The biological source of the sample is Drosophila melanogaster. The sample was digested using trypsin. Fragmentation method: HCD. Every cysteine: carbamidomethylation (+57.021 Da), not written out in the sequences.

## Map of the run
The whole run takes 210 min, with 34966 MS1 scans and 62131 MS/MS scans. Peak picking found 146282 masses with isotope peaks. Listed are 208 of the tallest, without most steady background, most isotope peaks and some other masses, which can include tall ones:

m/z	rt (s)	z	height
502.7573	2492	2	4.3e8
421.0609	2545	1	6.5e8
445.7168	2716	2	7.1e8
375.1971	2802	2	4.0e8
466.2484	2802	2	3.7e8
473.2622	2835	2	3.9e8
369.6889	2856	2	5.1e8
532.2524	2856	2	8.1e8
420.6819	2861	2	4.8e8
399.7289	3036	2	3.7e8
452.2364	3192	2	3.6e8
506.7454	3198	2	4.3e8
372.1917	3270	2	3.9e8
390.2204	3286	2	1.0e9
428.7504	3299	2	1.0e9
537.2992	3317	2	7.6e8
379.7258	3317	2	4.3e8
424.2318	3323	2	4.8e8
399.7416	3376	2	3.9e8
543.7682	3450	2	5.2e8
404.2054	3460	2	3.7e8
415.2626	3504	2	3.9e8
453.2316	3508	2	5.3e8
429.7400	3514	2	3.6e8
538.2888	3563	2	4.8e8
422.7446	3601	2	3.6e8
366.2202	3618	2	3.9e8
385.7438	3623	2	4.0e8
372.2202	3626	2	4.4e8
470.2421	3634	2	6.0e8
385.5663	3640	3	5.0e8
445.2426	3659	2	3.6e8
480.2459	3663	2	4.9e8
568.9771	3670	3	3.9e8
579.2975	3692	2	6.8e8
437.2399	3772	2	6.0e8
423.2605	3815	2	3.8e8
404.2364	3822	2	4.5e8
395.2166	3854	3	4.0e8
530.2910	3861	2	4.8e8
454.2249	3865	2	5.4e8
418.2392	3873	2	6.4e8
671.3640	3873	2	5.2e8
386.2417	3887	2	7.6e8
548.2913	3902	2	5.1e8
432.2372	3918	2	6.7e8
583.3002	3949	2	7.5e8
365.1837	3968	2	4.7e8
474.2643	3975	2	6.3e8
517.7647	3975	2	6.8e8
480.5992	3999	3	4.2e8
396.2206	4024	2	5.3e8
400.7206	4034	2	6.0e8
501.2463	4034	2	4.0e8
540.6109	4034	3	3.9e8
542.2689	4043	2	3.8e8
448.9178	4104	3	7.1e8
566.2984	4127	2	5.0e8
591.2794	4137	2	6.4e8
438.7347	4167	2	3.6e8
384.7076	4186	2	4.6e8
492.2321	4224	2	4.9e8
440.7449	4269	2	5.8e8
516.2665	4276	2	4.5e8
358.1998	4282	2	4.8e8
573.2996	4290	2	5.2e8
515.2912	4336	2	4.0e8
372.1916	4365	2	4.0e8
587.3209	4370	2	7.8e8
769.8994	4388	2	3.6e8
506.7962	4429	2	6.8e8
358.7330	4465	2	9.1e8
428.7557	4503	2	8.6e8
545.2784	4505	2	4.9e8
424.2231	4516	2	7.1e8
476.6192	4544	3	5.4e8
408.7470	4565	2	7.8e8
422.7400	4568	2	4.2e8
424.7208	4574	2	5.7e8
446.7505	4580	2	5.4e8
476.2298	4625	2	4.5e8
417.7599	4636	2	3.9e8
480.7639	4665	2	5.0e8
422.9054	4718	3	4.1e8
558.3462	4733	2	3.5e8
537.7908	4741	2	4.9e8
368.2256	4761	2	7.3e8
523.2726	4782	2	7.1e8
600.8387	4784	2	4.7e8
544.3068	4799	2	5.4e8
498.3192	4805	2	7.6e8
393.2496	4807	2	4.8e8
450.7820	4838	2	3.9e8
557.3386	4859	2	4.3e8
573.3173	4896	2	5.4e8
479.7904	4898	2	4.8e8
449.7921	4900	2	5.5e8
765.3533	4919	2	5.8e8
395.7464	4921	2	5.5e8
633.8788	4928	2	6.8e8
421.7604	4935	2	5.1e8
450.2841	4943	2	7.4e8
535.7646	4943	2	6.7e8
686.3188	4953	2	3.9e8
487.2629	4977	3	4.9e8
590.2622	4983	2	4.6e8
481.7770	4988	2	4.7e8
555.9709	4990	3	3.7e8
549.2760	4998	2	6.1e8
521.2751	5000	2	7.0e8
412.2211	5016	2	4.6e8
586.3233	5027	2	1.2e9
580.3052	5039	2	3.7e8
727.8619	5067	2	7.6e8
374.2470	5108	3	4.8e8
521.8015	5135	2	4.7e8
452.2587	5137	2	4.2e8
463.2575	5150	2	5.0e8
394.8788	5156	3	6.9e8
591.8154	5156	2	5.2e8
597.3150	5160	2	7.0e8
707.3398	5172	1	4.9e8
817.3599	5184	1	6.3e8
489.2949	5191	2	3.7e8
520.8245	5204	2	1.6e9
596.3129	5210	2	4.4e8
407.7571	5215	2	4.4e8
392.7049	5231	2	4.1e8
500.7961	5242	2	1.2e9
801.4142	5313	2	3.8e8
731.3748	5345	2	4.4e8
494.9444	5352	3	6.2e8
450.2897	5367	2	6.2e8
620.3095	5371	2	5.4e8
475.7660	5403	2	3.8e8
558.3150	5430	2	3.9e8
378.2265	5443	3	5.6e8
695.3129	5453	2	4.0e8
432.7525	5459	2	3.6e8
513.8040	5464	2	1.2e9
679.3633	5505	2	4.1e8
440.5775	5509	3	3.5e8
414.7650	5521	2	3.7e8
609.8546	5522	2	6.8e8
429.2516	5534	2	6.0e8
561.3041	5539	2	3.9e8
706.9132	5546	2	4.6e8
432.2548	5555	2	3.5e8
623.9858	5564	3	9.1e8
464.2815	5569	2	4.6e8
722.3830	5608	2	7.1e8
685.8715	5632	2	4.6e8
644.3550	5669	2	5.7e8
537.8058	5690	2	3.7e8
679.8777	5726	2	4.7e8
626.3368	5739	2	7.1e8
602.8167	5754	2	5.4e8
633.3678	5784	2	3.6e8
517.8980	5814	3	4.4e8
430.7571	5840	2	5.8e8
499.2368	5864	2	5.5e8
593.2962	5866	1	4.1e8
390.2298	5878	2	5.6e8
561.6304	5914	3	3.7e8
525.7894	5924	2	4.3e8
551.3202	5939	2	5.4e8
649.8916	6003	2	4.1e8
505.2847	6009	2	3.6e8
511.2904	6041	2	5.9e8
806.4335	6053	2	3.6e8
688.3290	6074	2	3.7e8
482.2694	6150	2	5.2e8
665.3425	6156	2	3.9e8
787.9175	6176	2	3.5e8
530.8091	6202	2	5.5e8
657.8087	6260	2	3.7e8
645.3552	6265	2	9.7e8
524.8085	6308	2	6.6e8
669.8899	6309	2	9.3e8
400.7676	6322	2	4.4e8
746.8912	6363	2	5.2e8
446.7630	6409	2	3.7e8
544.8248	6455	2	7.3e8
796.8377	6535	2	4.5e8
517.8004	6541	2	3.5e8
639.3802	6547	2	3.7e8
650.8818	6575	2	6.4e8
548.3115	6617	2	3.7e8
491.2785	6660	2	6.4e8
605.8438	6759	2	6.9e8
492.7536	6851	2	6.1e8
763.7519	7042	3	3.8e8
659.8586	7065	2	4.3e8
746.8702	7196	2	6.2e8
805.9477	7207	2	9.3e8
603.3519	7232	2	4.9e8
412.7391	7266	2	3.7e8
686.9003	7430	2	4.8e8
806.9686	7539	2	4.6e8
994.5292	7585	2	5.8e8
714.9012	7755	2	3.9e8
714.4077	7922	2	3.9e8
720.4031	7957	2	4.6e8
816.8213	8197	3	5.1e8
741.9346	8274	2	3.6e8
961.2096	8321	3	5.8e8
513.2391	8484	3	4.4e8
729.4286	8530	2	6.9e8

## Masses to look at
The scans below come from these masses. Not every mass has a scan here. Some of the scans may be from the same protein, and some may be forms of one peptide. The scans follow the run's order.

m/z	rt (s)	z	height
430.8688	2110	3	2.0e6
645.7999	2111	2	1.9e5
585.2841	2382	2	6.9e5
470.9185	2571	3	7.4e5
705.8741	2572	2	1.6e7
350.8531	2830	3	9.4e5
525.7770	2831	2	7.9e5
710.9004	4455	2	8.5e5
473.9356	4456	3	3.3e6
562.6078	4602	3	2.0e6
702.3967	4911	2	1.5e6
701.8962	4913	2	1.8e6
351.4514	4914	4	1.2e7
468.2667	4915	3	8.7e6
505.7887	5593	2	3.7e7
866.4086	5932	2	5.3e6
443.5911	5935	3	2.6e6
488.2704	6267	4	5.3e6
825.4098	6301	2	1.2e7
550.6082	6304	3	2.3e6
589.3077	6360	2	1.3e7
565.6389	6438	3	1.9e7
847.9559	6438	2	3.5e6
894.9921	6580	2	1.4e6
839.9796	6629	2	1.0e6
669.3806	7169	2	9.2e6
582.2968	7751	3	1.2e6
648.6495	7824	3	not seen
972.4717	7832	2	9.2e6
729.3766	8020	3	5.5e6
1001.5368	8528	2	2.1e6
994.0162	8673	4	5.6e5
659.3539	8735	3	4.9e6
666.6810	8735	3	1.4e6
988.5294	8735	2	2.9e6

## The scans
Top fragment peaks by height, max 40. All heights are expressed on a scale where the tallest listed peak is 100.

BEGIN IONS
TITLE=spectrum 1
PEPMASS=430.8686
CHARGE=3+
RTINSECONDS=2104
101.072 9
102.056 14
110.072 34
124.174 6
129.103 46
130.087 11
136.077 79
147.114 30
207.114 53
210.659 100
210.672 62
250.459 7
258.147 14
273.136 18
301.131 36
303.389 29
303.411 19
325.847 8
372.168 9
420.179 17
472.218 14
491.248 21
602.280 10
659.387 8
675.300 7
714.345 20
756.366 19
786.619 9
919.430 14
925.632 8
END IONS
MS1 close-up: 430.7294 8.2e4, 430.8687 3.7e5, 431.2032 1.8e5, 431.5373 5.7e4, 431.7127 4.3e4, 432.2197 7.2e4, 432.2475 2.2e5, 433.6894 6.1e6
Peak labels: 101.072 = imm Q, 102.056 = imm E, 110.072 = imm H, 129.103 = y1-H2O, 130.087 = y1-NH3, 136.077 = imm Y, 147.114 = y1, 207.114 = a2, 258.147 = y2-H2O, 273.136 = int. YH-CO, 301.131 = int. YH, 372.168 = b3, 491.248 = y4, 602.280 = y5-NH3, 756.366 = y6, 919.430 = y7
Rank 1: AYHYHQSQEK
Probability correct: 0.90

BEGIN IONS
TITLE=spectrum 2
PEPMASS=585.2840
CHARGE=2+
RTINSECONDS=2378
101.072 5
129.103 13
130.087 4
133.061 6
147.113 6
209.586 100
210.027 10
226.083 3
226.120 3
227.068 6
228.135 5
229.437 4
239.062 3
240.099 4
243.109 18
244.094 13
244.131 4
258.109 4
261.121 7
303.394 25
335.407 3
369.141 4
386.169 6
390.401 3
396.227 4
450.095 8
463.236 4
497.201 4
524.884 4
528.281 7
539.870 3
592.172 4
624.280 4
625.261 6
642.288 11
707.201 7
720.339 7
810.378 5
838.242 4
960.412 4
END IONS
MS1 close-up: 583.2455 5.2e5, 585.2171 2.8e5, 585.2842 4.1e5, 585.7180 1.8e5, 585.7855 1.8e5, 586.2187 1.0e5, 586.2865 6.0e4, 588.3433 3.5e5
Peak labels: 101.072 = a1, 133.061 = y1, 240.099 = b2-H2O, 243.109 = y2-H2O, 244.094 = y2-NH3, 258.109 = b2, 261.121 = y2, 369.141 = b3-NH3, 386.169 = b3, 396.227 = int. QPAV, 497.201 = b4-NH3, 528.281 = y5, 624.280 = b5-H2O, 625.261 = b5-NH3, 642.288 = b5, 810.378 = b7
Rank 1: QEQQQPAVQN
Probability correct: 0.99

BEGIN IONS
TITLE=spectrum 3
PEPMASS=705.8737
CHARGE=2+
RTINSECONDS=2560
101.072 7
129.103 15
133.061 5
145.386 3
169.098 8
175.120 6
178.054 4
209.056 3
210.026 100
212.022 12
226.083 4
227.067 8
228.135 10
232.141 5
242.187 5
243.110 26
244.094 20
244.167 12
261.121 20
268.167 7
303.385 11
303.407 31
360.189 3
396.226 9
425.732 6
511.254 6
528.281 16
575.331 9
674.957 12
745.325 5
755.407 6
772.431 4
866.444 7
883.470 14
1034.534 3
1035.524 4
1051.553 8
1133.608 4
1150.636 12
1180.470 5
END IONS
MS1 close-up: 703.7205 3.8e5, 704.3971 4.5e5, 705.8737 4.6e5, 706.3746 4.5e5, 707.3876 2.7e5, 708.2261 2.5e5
Against scan 2, this peptide measures about 241.18 Da heavier. Recurring here: that scan's y1, y2 and y5. Moved by the same mass: that scan's b5 to 883.470 (b7 here), b7 to 1051.553 (b9 here).
Peak labels: 101.072 = imm Q, 133.061 = y1, 242.187 = b2, 243.110 = y2-H2O, 244.094 = y2-NH3, 261.121 = y2, 268.167 = int. PAV, 360.189 = y3, 396.226 = int. QPAV, 511.254 = y5-NH3, 528.281 = y5, 755.407 = b6, 866.444 = b7-NH3, 883.470 = b7, 1034.534 = b9-NH3, 1051.553 = b9, 1133.608 = b10-NH3, 1150.636 = b10
Rank 1: LKQEQQQPAVQN
Probability correct: 0.99

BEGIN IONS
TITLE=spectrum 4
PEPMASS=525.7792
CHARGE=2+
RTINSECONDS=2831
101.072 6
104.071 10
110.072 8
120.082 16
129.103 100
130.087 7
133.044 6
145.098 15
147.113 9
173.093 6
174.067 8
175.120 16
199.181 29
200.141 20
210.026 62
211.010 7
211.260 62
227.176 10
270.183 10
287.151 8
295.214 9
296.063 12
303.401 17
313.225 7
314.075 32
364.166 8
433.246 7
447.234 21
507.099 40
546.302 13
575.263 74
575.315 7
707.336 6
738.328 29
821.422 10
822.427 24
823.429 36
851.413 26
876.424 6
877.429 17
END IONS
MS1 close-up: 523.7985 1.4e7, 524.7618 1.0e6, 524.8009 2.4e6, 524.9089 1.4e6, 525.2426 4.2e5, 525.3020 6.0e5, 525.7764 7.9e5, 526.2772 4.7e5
Peak labels: 129.103 = y1-H2O, 130.087 = y1-NH3, 133.044 = imm C(cam), 147.113 = y1, 200.141 = b2, 295.214 = b3-H2O, 313.225 = b3, 364.166 = y3, 575.263 = y5, 738.328 = y6, 851.413 = y7
Rank 1: AKLYPNCGK
Probability correct: 0.85

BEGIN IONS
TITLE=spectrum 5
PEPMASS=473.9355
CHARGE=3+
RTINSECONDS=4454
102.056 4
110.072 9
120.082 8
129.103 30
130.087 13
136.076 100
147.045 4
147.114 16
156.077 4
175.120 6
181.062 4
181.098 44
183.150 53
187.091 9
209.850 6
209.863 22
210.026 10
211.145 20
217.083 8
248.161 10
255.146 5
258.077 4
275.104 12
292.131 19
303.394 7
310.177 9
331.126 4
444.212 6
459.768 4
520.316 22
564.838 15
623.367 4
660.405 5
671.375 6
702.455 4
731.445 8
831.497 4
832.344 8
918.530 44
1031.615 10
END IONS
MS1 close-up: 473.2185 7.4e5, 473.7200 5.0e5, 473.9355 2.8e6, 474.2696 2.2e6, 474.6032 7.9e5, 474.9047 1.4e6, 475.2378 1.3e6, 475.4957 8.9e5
Peak labels: 102.056 = imm E, 129.103 = y1-H2O, 130.087 = y1-NH3, 136.076 = imm Y, 147.114 = y1, 183.150 = int. PI-CO, 211.145 = int. PI, 217.083 = int. SE, 248.161 = y2, 275.104 = b2-NH3, 292.131 = b2, 331.126 = int. SEN, 444.212 = int. ISEN, 459.768 = y8^2, 564.838 = y10^2, 702.455 = y6, 831.497 = y7, 918.530 = y8, 1031.615 = y9
Rank 1: YQPISENIKVTK
Probability correct: 0.99

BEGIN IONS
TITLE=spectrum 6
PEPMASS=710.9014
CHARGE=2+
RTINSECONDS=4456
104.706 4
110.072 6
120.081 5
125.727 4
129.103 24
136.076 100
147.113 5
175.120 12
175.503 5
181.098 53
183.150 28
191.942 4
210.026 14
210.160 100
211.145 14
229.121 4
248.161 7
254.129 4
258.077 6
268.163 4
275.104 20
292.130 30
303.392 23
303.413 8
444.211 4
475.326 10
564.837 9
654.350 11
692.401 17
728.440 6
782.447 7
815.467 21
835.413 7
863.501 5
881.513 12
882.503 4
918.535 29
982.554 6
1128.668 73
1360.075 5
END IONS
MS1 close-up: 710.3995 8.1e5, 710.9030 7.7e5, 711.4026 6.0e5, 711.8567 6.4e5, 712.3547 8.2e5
Peak labels: 129.103 = y1-H2O, 136.076 = imm Y, 147.113 = y1, 248.161 = y2, 275.104 = b2-NH3, 292.130 = b2, 444.211 = int. ISEN, 475.326 = y4, 564.837 = y10^2, 654.350 = int. PISENI, 918.535 = y8, 1128.668 = y10
Rank 1: YQPISENIKVTK as its M+1 isotope
Probability correct: 0.90

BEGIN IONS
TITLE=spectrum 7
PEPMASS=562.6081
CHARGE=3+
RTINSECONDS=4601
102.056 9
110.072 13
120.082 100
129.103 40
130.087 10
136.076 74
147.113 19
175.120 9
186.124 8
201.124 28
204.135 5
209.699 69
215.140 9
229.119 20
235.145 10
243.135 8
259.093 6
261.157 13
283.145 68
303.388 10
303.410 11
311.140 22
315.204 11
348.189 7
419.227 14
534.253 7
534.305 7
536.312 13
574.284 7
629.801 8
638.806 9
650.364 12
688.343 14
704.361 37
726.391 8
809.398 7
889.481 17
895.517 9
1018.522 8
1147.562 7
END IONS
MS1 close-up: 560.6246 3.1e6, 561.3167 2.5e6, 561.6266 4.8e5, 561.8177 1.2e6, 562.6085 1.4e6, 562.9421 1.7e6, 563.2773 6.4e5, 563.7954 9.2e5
Peak labels: 102.056 = imm E, 120.082 = imm F, 129.103 = y1-H2O, 130.087 = y1-NH3, 136.076 = imm Y, 147.113 = y1, 186.124 = y2-H2O, 201.124 = int. VE-CO, 204.135 = y2, 229.119 = int. VE, 259.093 = int. EE, 261.157 = y3, 283.145 = a2, 311.140 = b2, 348.189 = y4, 419.227 = y5, 534.253 = y6, 574.284 = y12^2, 629.801 = y13-H2O^2, 638.806 = y13^2, 688.343 = y14^2, 704.361 = y8, 889.481 = y10, 1018.522 = y11, 1147.562 = y12
Rank 1: FYVEEEGKGLDASGGK
Probability correct: 0.99

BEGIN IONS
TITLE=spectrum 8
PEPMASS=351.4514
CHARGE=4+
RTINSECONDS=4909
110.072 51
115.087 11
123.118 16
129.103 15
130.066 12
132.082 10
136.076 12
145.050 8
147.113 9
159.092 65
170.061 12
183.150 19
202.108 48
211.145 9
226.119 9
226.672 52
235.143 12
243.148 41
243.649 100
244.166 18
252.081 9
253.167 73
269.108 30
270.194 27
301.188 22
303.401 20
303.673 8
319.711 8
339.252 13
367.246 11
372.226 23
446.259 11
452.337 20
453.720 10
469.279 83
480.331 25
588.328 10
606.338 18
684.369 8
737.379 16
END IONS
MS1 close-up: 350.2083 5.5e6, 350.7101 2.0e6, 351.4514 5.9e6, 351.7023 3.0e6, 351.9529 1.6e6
Peak labels: 110.072 = imm H, 129.103 = y1-H2O, 147.113 = y1, 159.092 = imm W, 183.150 = int. PL-CO, 211.145 = int. PL, 226.119 = int. PAG, 235.143 = y5^2, 244.166 = y2, 253.167 = b2-NH3, 269.108 = int. MH, 270.194 = b2, 301.188 = y3, 303.673 = y6^2, 339.252 = a3, 367.246 = b3, 372.226 = y4, 452.337 = a4, 453.720 = y8-NH3^2, 469.279 = y5, 480.331 = b4, 606.338 = y6, 737.379 = y7
Rank 1: LRPLWMHPAGPK
Probability correct: 0.99

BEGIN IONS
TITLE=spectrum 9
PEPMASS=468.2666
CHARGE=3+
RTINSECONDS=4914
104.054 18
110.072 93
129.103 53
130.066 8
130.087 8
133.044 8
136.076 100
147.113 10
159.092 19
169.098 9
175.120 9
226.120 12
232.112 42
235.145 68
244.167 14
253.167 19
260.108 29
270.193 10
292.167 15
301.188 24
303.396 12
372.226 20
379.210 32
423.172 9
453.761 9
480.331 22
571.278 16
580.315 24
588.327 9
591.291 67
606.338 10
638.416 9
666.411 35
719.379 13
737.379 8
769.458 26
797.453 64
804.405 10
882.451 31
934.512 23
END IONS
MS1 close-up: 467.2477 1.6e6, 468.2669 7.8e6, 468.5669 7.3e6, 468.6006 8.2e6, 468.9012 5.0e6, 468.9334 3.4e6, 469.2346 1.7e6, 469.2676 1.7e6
The same neutral mass as scan 8, in a different charge state and at about the same time. Recurring here: scan 8's b4, y1, y2, y3, y4, y5^2, y6 and y7.
Peak labels: 104.054 = imm M, 110.072 = imm H, 129.103 = y1-H2O, 130.087 = y1-NH3, 147.113 = y1, 159.092 = imm W, 169.098 = int. PA, 175.120 = b3-H2O^2, 226.120 = int. PAG, 235.145 = y5^2, 244.167 = y2, 253.167 = b2-NH3, 270.193 = b2, 301.188 = y3, 372.226 = y4, 480.331 = b4, 580.315 = b10^2, 606.338 = y6, 638.416 = a5, 666.411 = b5, 737.379 = y7, 769.458 = a6, 797.453 = b6, 934.512 = b7
Rank 1: LRPLWMHPAGPK
Probability correct: 0.99
Probable second peptide in the scan: YVCVYKPDGFR (3+), giving 379.210 = y3, 423.172 = b3, 591.291 = y5, 882.451 = y7

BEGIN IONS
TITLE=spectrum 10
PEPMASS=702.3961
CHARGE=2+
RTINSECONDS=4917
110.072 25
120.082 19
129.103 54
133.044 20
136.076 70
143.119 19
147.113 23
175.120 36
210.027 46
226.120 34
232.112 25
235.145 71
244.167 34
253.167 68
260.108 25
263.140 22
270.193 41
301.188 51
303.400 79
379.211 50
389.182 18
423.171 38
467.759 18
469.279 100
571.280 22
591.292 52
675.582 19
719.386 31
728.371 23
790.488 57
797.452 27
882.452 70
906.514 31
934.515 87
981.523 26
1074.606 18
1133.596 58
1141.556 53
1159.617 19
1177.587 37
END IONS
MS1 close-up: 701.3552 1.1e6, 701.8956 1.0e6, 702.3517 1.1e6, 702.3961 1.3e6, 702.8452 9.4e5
Peak labels: 110.072 = imm H, 129.103 = y1-H2O, 147.113 = y1, 226.120 = int. PAG, 244.167 = y2, 253.167 = b2-NH3, 270.193 = b2, 301.188 = y3, 467.759 = b7^2, 469.279 = y5, 797.452 = b6, 906.514 = a7, 934.515 = b7, 1133.596 = y10, 1159.617 = b10
Rank 1: LRPLWMHPAGPK as its M+1 isotope
Probability correct: 0.99

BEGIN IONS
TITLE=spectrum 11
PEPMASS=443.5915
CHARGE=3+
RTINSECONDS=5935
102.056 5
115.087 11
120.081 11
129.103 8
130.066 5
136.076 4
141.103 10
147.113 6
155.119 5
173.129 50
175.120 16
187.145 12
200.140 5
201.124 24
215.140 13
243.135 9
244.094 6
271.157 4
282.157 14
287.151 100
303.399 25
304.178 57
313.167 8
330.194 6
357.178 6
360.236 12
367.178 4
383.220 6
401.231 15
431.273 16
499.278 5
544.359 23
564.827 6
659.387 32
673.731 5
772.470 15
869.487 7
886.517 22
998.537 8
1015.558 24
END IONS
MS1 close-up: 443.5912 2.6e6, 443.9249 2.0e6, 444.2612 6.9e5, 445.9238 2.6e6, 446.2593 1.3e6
Peak labels: 102.056 = imm E, 173.129 = a2, 175.120 = y1, 201.124 = b2, 215.140 = int. IE-CO, 243.135 = int. IE, 244.094 = int. EN, 330.194 = y6^2, 357.178 = int. IEN, 360.236 = y3, 431.273 = y4, 499.278 = y9-H2O^2, 544.359 = y5, 564.827 = y10^2, 659.387 = y6, 772.470 = y7, 869.487 = y8-NH3, 886.517 = y8, 998.537 = y9-NH3, 1015.558 = y9
Rank 1: LSIENLDLAGKR
Probability correct: 0.99

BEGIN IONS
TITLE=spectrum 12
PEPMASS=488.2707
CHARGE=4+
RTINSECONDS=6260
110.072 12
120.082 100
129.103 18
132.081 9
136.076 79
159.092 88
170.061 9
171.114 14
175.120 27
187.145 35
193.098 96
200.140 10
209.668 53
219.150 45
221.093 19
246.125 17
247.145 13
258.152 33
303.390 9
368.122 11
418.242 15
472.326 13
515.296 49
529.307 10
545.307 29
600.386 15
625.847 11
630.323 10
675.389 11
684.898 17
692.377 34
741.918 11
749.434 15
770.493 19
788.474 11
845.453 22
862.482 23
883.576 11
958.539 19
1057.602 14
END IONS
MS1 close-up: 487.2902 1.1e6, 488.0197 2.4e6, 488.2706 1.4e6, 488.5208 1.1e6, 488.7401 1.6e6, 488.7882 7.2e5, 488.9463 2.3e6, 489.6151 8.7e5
Peak labels: 120.082 = imm F, 136.076 = imm Y, 175.120 = y1, 193.098 = a2, 219.150 = int. FV-CO, 221.093 = b2, 247.145 = int. FV, 258.152 = y4^2, 418.242 = y3, 515.296 = y4, 529.307 = y9^2, 630.323 = y5, 684.898 = y12^2, 741.918 = y13^2, 845.453 = y7, 958.539 = y8, 1057.602 = y9
Rank 1: GYFVNPTIVLSKDPKDR as its M+1 isotope
Probability correct: 0.99

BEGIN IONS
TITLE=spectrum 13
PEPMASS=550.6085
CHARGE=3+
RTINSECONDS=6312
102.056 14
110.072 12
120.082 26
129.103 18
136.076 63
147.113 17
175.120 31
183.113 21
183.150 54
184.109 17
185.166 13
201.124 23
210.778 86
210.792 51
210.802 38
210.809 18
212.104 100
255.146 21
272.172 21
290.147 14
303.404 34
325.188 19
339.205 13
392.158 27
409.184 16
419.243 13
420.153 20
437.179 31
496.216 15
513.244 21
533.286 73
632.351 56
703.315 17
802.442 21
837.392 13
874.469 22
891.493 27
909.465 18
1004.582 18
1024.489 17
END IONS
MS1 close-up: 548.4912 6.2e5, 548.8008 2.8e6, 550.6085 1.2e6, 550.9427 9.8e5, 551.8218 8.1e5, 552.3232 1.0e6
Peak labels: 120.082 = imm F, 136.076 = imm Y, 175.120 = y1, 255.146 = y2-NH3, 272.172 = y2, 419.243 = y3, 496.216 = b5-NH3, 513.244 = b5, 533.286 = y4, 632.351 = y5, 837.392 = b8-H2O, 909.465 = y7, 1024.489 = y8
Rank 1: QVGNNIDNYVNFPR
Probability correct: 0.99

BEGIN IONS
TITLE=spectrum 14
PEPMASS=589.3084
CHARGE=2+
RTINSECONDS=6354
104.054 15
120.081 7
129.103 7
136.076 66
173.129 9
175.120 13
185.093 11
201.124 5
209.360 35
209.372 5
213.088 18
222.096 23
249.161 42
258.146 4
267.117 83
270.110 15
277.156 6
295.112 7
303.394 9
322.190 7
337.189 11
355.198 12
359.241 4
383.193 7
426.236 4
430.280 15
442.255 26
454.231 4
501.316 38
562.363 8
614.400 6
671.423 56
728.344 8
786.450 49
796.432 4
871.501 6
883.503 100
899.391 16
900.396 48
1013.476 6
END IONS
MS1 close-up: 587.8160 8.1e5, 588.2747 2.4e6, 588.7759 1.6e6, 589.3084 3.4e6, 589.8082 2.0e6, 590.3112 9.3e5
Peak labels: 104.054 = imm M, 136.076 = imm Y, 175.120 = y1, 185.093 = int. PD-CO, 213.088 = int. PD, 267.117 = a2, 270.110 = int. PDG, 295.112 = b2, 359.241 = y3, 383.193 = int. PDGL, 430.280 = y4, 442.255 = y9^2, 454.231 = int. PDGLA, 501.316 = y5, 614.400 = y6, 671.423 = y7, 786.450 = y8, 883.503 = y9
Rank 1: MYPDGLAALAR
Probability correct: 0.99

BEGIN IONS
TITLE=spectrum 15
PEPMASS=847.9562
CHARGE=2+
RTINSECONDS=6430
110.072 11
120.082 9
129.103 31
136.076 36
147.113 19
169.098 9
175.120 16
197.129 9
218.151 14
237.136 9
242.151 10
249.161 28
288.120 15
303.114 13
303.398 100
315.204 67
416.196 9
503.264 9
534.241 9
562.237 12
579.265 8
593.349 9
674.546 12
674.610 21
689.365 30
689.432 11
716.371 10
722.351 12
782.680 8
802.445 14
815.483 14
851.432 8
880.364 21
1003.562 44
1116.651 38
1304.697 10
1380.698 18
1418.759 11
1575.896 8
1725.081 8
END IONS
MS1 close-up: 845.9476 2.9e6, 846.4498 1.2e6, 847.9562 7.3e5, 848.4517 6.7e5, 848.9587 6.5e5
Peak labels: 120.082 = imm F, 129.103 = y1-H2O, 136.076 = imm Y, 147.113 = y1, 169.098 = int. PA, 197.129 = int. VP, 218.151 = y2, 242.151 = int. IGA, 249.161 = a2, 303.114 = int. NGM, 315.204 = y3, 416.196 = int. NGMI, 562.237 = b5-NH3, 579.265 = b5, 689.432 = y6, 1003.562 = y10, 1116.651 = y11, 1304.697 = y13, 1380.698 = b13, 1418.759 = y14
Rank 1: LYNGMIGAADKFVPAK
Probability correct: 0.99

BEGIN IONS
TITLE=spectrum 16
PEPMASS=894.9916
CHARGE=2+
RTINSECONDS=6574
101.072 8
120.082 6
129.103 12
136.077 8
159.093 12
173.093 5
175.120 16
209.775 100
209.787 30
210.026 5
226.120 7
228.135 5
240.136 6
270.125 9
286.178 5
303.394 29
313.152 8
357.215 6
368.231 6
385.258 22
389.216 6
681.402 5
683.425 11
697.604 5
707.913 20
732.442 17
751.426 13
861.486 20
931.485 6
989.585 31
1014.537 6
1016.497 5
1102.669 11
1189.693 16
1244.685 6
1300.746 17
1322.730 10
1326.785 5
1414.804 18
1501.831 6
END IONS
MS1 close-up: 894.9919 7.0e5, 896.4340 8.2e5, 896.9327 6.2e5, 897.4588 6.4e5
Peak labels: 101.072 = imm Q, 120.082 = imm F, 159.093 = imm W, 175.120 = y1, 226.120 = int. PQ, 270.125 = b2-H2O, 313.152 = int. SPQ, 368.231 = y3-NH3, 385.258 = y3, 707.913 = y12^2, 732.442 = y6, 751.426 = y13^2, 861.486 = y7, 989.585 = y8, 1102.669 = y9, 1189.693 = y10, 1300.746 = y11-NH3, 1414.804 = y12, 1501.831 = y13
Rank 1: WTSPQSIKETFVPLR
Probability correct: 0.99

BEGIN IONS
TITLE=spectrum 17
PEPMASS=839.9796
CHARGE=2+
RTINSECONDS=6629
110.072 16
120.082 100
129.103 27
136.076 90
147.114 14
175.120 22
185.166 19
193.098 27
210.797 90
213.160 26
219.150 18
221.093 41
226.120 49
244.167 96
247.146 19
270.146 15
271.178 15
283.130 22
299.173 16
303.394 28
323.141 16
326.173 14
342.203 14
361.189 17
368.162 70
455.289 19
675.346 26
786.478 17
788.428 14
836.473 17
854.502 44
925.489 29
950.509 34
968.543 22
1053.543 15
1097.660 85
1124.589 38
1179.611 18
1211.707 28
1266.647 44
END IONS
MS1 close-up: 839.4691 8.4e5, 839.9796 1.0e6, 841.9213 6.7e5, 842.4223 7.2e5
Peak labels: 120.082 = imm F, 129.103 = y1-H2O, 136.076 = imm Y, 147.114 = y1, 185.166 = int. IV-CO, 193.098 = a2, 213.160 = int. IV, 219.150 = int. FV-CO, 221.093 = b2, 244.167 = y2, 247.146 = int. FV, 361.189 = int. FVN, 368.162 = b3, 786.478 = y7, 1097.660 = y10, 1211.707 = y11
Rank 1: GYFVNPTIVLSKDPK as its M+1 isotope
Probability correct: 0.85

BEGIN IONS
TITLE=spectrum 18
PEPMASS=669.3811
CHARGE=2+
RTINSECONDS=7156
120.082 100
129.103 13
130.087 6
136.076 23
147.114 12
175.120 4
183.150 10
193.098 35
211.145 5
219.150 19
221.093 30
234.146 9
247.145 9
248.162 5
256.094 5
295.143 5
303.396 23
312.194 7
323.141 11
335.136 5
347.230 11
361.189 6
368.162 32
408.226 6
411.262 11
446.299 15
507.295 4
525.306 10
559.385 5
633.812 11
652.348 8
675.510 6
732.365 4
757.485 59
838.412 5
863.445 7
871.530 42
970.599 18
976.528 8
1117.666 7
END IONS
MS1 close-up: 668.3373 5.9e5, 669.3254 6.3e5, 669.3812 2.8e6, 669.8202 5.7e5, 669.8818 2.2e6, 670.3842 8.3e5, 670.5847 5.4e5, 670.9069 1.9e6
Peak labels: 120.082 = imm F, 129.103 = y1-H2O, 130.087 = y1-NH3, 136.076 = imm Y, 147.114 = y1, 193.098 = a2, 219.150 = int. FV-CO, 221.093 = b2, 234.146 = y2, 247.145 = int. FV, 312.194 = int. PTI, 347.230 = y3, 361.189 = int. FVN, 368.162 = b3, 411.262 = int. PTIV, 446.299 = y4, 559.385 = y5, 757.485 = y7, 871.530 = y8, 970.599 = y9, 1117.666 = y10
Rank 1: GYFVNPTIVLSK
Probability correct: 0.99

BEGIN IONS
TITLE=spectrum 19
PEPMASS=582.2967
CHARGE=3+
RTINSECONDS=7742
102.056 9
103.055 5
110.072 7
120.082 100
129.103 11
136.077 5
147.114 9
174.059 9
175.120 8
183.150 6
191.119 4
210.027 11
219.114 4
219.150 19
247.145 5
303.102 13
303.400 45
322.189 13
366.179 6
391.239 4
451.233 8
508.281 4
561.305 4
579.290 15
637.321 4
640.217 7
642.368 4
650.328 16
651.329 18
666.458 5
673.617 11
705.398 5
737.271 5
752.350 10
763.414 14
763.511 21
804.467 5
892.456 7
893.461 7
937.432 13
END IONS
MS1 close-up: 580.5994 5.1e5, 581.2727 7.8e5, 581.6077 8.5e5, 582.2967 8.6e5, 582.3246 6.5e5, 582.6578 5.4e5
Peak labels: 102.056 = imm E, 120.082 = imm F, 129.103 = y1-H2O, 147.114 = y1, 191.119 = a2, 219.114 = b2, 508.281 = y4, 561.305 = b6, 637.321 = y5, 642.368 = b7-H2O, 752.350 = y6, 937.432 = y8
Rank 1: FALTGAVFGQDEDFVK as its M+1 isotope
Probability correct: 0.90

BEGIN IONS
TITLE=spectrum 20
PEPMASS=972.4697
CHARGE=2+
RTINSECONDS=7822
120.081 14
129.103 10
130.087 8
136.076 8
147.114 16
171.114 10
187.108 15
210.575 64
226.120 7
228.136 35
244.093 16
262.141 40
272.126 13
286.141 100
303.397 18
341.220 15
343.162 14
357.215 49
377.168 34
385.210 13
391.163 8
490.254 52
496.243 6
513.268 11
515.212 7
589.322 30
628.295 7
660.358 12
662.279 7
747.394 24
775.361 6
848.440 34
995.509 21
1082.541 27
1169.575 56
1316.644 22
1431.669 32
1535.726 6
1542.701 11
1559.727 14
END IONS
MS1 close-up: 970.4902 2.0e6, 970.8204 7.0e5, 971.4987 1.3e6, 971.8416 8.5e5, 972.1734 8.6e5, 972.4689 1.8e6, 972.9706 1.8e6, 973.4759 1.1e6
Peak labels: 120.081 = imm F, 129.103 = y1-H2O, 130.087 = y1-NH3, 147.114 = y1, 171.114 = b2, 228.136 = int. VQ, 244.093 = int. QD, 262.141 = y2, 272.126 = int. GDV, 286.141 = b3, 343.162 = int. DVQ, 357.215 = a4, 377.168 = y3, 385.210 = b4, 391.163 = int. QDF, 490.254 = y4, 496.243 = b5-NH3, 513.268 = b5, 589.322 = y5, 628.295 = b6, 660.358 = y6, 747.394 = y7, 775.361 = b7, 848.440 = y8, 995.509 = y9, 1082.541 = y10, 1169.575 = y11, 1316.644 = y12, 1431.669 = y13, 1542.701 = y14-NH3, 1559.727 = y14
Rank 1: IGDVQDFSSFTSAVIDDK
Probability correct: 0.99

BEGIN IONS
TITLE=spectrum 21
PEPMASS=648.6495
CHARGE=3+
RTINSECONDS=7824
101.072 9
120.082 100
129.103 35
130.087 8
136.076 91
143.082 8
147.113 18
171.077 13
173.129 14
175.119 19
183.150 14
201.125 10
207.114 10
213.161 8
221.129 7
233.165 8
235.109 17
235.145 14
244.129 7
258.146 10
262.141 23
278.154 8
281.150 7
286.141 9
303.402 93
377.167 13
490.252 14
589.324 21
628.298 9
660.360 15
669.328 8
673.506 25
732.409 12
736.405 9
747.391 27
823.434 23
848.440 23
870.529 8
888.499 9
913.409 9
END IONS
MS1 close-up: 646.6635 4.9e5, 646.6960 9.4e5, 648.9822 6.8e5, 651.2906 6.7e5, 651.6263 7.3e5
Same neutral mass as scan 20, in a different charge state and at about the same time. The peaks in common include that scan's y1, y2, y3, y4, y5, y6, y7 and y8.
Peak labels: 101.072 = imm Q, 120.082 = imm F, 129.103 = y1-H2O, 130.087 = y1-NH3, 147.113 = y1, 244.129 = y2-H2O, 258.146 = a3, 262.141 = y2, 286.141 = b3, 377.167 = y3, 490.252 = y4, 589.324 = y5, 628.298 = b6, 660.360 = y6, 747.391 = y7, 848.440 = y8
Rank 1: IGDVQDFSSFTSAVIDDK
Probability correct: 0.99

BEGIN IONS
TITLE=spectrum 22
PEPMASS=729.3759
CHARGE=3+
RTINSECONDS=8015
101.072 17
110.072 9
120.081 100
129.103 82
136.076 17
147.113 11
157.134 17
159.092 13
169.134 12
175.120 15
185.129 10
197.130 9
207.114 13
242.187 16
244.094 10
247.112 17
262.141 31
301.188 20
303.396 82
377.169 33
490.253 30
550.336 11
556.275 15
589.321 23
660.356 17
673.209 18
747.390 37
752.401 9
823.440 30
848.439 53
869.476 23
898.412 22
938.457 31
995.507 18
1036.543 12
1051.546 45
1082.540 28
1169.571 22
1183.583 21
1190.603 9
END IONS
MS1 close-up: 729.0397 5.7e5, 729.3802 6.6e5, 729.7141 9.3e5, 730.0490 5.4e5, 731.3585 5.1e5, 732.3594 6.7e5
Peak labels: 101.072 = imm Q, 120.081 = imm F, 129.103 = y1-H2O, 147.113 = y1, 169.134 = b3-H2O^2, 242.187 = b2, 244.094 = int. QD, 262.141 = y2, 377.169 = y3, 490.253 = y4, 589.321 = y5, 660.356 = y6, 747.390 = y7, 848.439 = y8, 869.476 = b8, 995.507 = y9, 1082.540 = y10, 1169.571 = y11, 1190.603 = b11
Rank 1: LKIGDVQDFSSFTSAVIDDK as its M+1 isotope
Probability correct: 0.99

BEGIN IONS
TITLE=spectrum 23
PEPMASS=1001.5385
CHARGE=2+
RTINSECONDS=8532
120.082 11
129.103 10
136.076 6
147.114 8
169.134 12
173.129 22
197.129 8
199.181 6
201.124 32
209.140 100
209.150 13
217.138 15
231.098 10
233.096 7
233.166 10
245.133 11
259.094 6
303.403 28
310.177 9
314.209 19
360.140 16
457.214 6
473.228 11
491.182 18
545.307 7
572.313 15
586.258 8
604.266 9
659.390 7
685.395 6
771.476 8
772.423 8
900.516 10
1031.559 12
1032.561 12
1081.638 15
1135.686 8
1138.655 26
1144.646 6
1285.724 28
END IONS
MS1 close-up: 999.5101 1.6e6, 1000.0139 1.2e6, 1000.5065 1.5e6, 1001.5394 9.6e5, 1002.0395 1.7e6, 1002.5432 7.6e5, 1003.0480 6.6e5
Peak labels: 120.082 = imm F, 129.103 = y1-H2O, 136.076 = imm Y, 147.114 = y1, 217.138 = a2, 245.133 = b2, 310.177 = y2, 314.209 = int. LSI, 360.140 = int. TEE, 457.214 = b4-H2O, 473.228 = int. TEEI, 491.182 = int. MTEE, 572.313 = y4, 586.258 = b5-H2O, 604.266 = b5, 685.395 = y5, 772.423 = y6, 1081.638 = y9, 1138.655 = y10, 1285.724 = y11
Rank 1: IMTEEIFGPVLSIYVYK
Probability correct: 0.99

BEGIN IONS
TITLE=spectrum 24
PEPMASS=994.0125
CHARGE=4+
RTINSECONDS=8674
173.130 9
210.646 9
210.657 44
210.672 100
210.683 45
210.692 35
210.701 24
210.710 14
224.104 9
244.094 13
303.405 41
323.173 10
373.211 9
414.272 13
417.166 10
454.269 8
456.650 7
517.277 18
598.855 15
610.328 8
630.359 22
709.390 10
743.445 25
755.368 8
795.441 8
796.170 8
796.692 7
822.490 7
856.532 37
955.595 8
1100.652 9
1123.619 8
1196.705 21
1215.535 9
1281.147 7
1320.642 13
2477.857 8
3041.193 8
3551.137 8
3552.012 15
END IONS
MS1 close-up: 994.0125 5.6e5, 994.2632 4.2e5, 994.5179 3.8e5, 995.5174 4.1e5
Peak labels: 323.173 = int. PAPG, 454.269 = int. PGSVI, 517.277 = y4, 598.855 = y11^2, 610.328 = b6-H2O, 630.359 = y5, 709.390 = b7-H2O, 743.445 = y6, 856.532 = y7, 955.595 = y8, 1100.652 = b10, 1196.705 = y11
Rank 1: TLLGQDVIFLSDCVGSEVEAACKDPAPGSVILLENVR as its M+1 isotope
Probability correct: 0.60

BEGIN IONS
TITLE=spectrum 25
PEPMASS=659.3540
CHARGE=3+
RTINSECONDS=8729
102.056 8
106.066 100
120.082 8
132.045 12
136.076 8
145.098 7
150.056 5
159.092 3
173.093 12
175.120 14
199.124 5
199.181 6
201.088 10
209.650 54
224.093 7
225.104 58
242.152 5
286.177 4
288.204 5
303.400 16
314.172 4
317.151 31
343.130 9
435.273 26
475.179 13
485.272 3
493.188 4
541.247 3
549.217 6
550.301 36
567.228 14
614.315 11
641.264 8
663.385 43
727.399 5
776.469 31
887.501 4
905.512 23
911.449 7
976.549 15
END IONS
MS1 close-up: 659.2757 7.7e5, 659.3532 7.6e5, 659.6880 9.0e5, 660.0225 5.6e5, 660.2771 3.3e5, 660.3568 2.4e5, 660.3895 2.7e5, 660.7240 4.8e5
Peak labels: 102.056 = imm E, 120.082 = imm F, 145.098 = a2, 173.093 = b2, 175.120 = y1, 286.177 = b3, 288.204 = y2, 314.172 = int. AEI, 435.273 = y3, 485.272 = b5, 550.301 = y4, 614.315 = b6, 663.385 = y5, 727.399 = b7, 776.469 = y6, 887.501 = y7-H2O, 905.512 = y7, 911.449 = b9-H2O, 976.549 = y8
Rank 1: TAIQAEIDSAAELIDFIR
Probability correct: 0.99

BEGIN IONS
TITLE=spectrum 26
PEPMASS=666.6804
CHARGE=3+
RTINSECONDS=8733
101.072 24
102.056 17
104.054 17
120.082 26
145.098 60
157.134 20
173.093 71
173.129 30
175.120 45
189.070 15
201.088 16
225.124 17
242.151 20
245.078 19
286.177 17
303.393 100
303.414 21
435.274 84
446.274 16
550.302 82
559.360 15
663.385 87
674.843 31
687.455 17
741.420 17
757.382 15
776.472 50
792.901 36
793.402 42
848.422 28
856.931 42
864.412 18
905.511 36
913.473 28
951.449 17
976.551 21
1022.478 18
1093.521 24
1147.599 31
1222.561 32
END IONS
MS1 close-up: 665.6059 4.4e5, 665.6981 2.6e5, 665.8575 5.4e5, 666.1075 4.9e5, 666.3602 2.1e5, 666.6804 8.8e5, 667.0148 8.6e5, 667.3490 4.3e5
Relative to scan 25, the neutral mass is about 21.98 Da heavier. Shared peaks include scan 25's b3, y1, y3, y4, y5, y6, y7 and y8.
Peak labels: 101.072 = imm Q, 102.056 = imm E, 120.082 = imm F, 145.098 = a2, 173.093 = b2, 175.120 = y1, 201.088 = int. AE, 242.151 = int. IQ, 286.177 = b3, 435.274 = y3, 550.302 = y4, 663.385 = y5, 757.382 = y13^2, 776.472 = y6, 792.901 = y14^2, 793.402 = y14^2 iso1, 848.422 = y15-NH3^2, 856.931 = y15^2, 864.412 = b8, 905.511 = y7, 913.473 = y16^2, 951.449 = b9, 976.551 = y8, 1022.478 = b10, 1093.521 = b11, 1222.561 = b12
Rank 1: TAIQAEIDSAAELIDFIR plus a sodium ion in place of a proton (+21.982 Da), site not determined
Probability correct: 0.90

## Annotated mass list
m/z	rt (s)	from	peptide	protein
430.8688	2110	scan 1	AYHYHQSQEK	Mpc2a
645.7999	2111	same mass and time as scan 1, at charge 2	AYHYHQSQEK	Mpc2a
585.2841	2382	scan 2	QEQQQPAVQN	Mpc2a
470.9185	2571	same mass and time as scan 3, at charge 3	LKQEQQQPAVQN	Mpc2a
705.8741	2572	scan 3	LKQEQQQPAVQN	Mpc2a
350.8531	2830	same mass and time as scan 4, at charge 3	AKLYPNCGK	VhaAC39-1
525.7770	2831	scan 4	AKLYPNCGK	VhaAC39-1
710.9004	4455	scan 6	YQPISENIKVTK as its M+1 isotope	P5CDh1
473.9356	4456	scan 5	YQPISENIKVTK	P5CDh1
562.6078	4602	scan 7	FYVEEEGKGLDASGGK	Pgk
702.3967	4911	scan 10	LRPLWMHPAGPK as its M+1 isotope	Mpc2a
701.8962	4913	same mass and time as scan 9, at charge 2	LRPLWMHPAGPK	Mpc2a
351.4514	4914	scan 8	LRPLWMHPAGPK	Mpc2a
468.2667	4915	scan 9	LRPLWMHPAGPK	Mpc2a
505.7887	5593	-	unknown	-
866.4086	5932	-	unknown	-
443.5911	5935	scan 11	LSIENLDLAGKR	Pgk
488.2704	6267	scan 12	GYFVNPTIVLSKDPKDR as its M+1 isotope	P5CDh1
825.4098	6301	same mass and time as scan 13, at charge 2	QVGNNIDNYVNFPR	P5CDh1
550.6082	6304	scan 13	QVGNNIDNYVNFPR	P5CDh1
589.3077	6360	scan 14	MYPDGLAALAR	VhaAC39-1
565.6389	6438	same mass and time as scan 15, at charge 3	LYNGMIGAADKFVPAK	Mpc2a
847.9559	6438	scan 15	LYNGMIGAADKFVPAK	Mpc2a
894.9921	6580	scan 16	WTSPQSIKETFVPLR	P5CDh1
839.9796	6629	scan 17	GYFVNPTIVLSKDPK as its M+1 isotope	P5CDh1
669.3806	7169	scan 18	GYFVNPTIVLSK	P5CDh1
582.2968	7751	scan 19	FALTGAVFGQDEDFVK as its M+1 isotope	P5CDh1
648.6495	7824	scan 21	IGDVQDFSSFTSAVIDDK	P5CDh1
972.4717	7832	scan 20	IGDVQDFSSFTSAVIDDK	P5CDh1
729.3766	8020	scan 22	LKIGDVQDFSSFTSAVIDDK as its M+1 isotope	P5CDh1
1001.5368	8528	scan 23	IMTEEIFGPVLSIYVYK	P5CDh1
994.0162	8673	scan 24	TLLGQDVIFLSDCVGSEVEAACKDPAPGSVILLENVR as its M+1 isotope (uncertain)	Pgk, if the peptide is right
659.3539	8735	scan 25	TAIQAEIDSAAELIDFIR	P5CDh1
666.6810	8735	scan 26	TAIQAEIDSAAELIDFIR, carrying a sodium ion in place of a proton (+21.982 Da) at an undetermined site	P5CDh1
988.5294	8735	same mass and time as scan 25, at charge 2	TAIQAEIDSAAELIDFIR	P5CDh1

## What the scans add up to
- Scans 1, 2, 3, 8, 9, 10 and 15: 5 peptides of Mitochondrial pyruvate carrier (Mpc2a, Q9VHB1). These scans cover residues 31-58 and 133-154 of its 154 residues.
- Scans 4 and 14: 2 peptides of V-type proton ATPase subunit d 1 (VhaAC39-1, Q9W4P5). These scans cover residues 237-256 of its 350 residues.
- Scans 5, 6, 12, 13, 16, 17, 18, 19, 20, 21, 22, 23, 25 and 26: 11 peptides of Multifunctional fusion protein (P5CDh1, Q8T3P0). These scans cover residues 163-180, 192-203, 308-321, 386-405, 436-469, 486-501 and 551-565 of its 574 residues.
- Scans 7 and 11: 2 peptides of Phosphoglycerate kinase (Pgk, Q01604). These scans cover residues 6-17 and 122-137 of its 415 residues. Scan 24 may belong here too.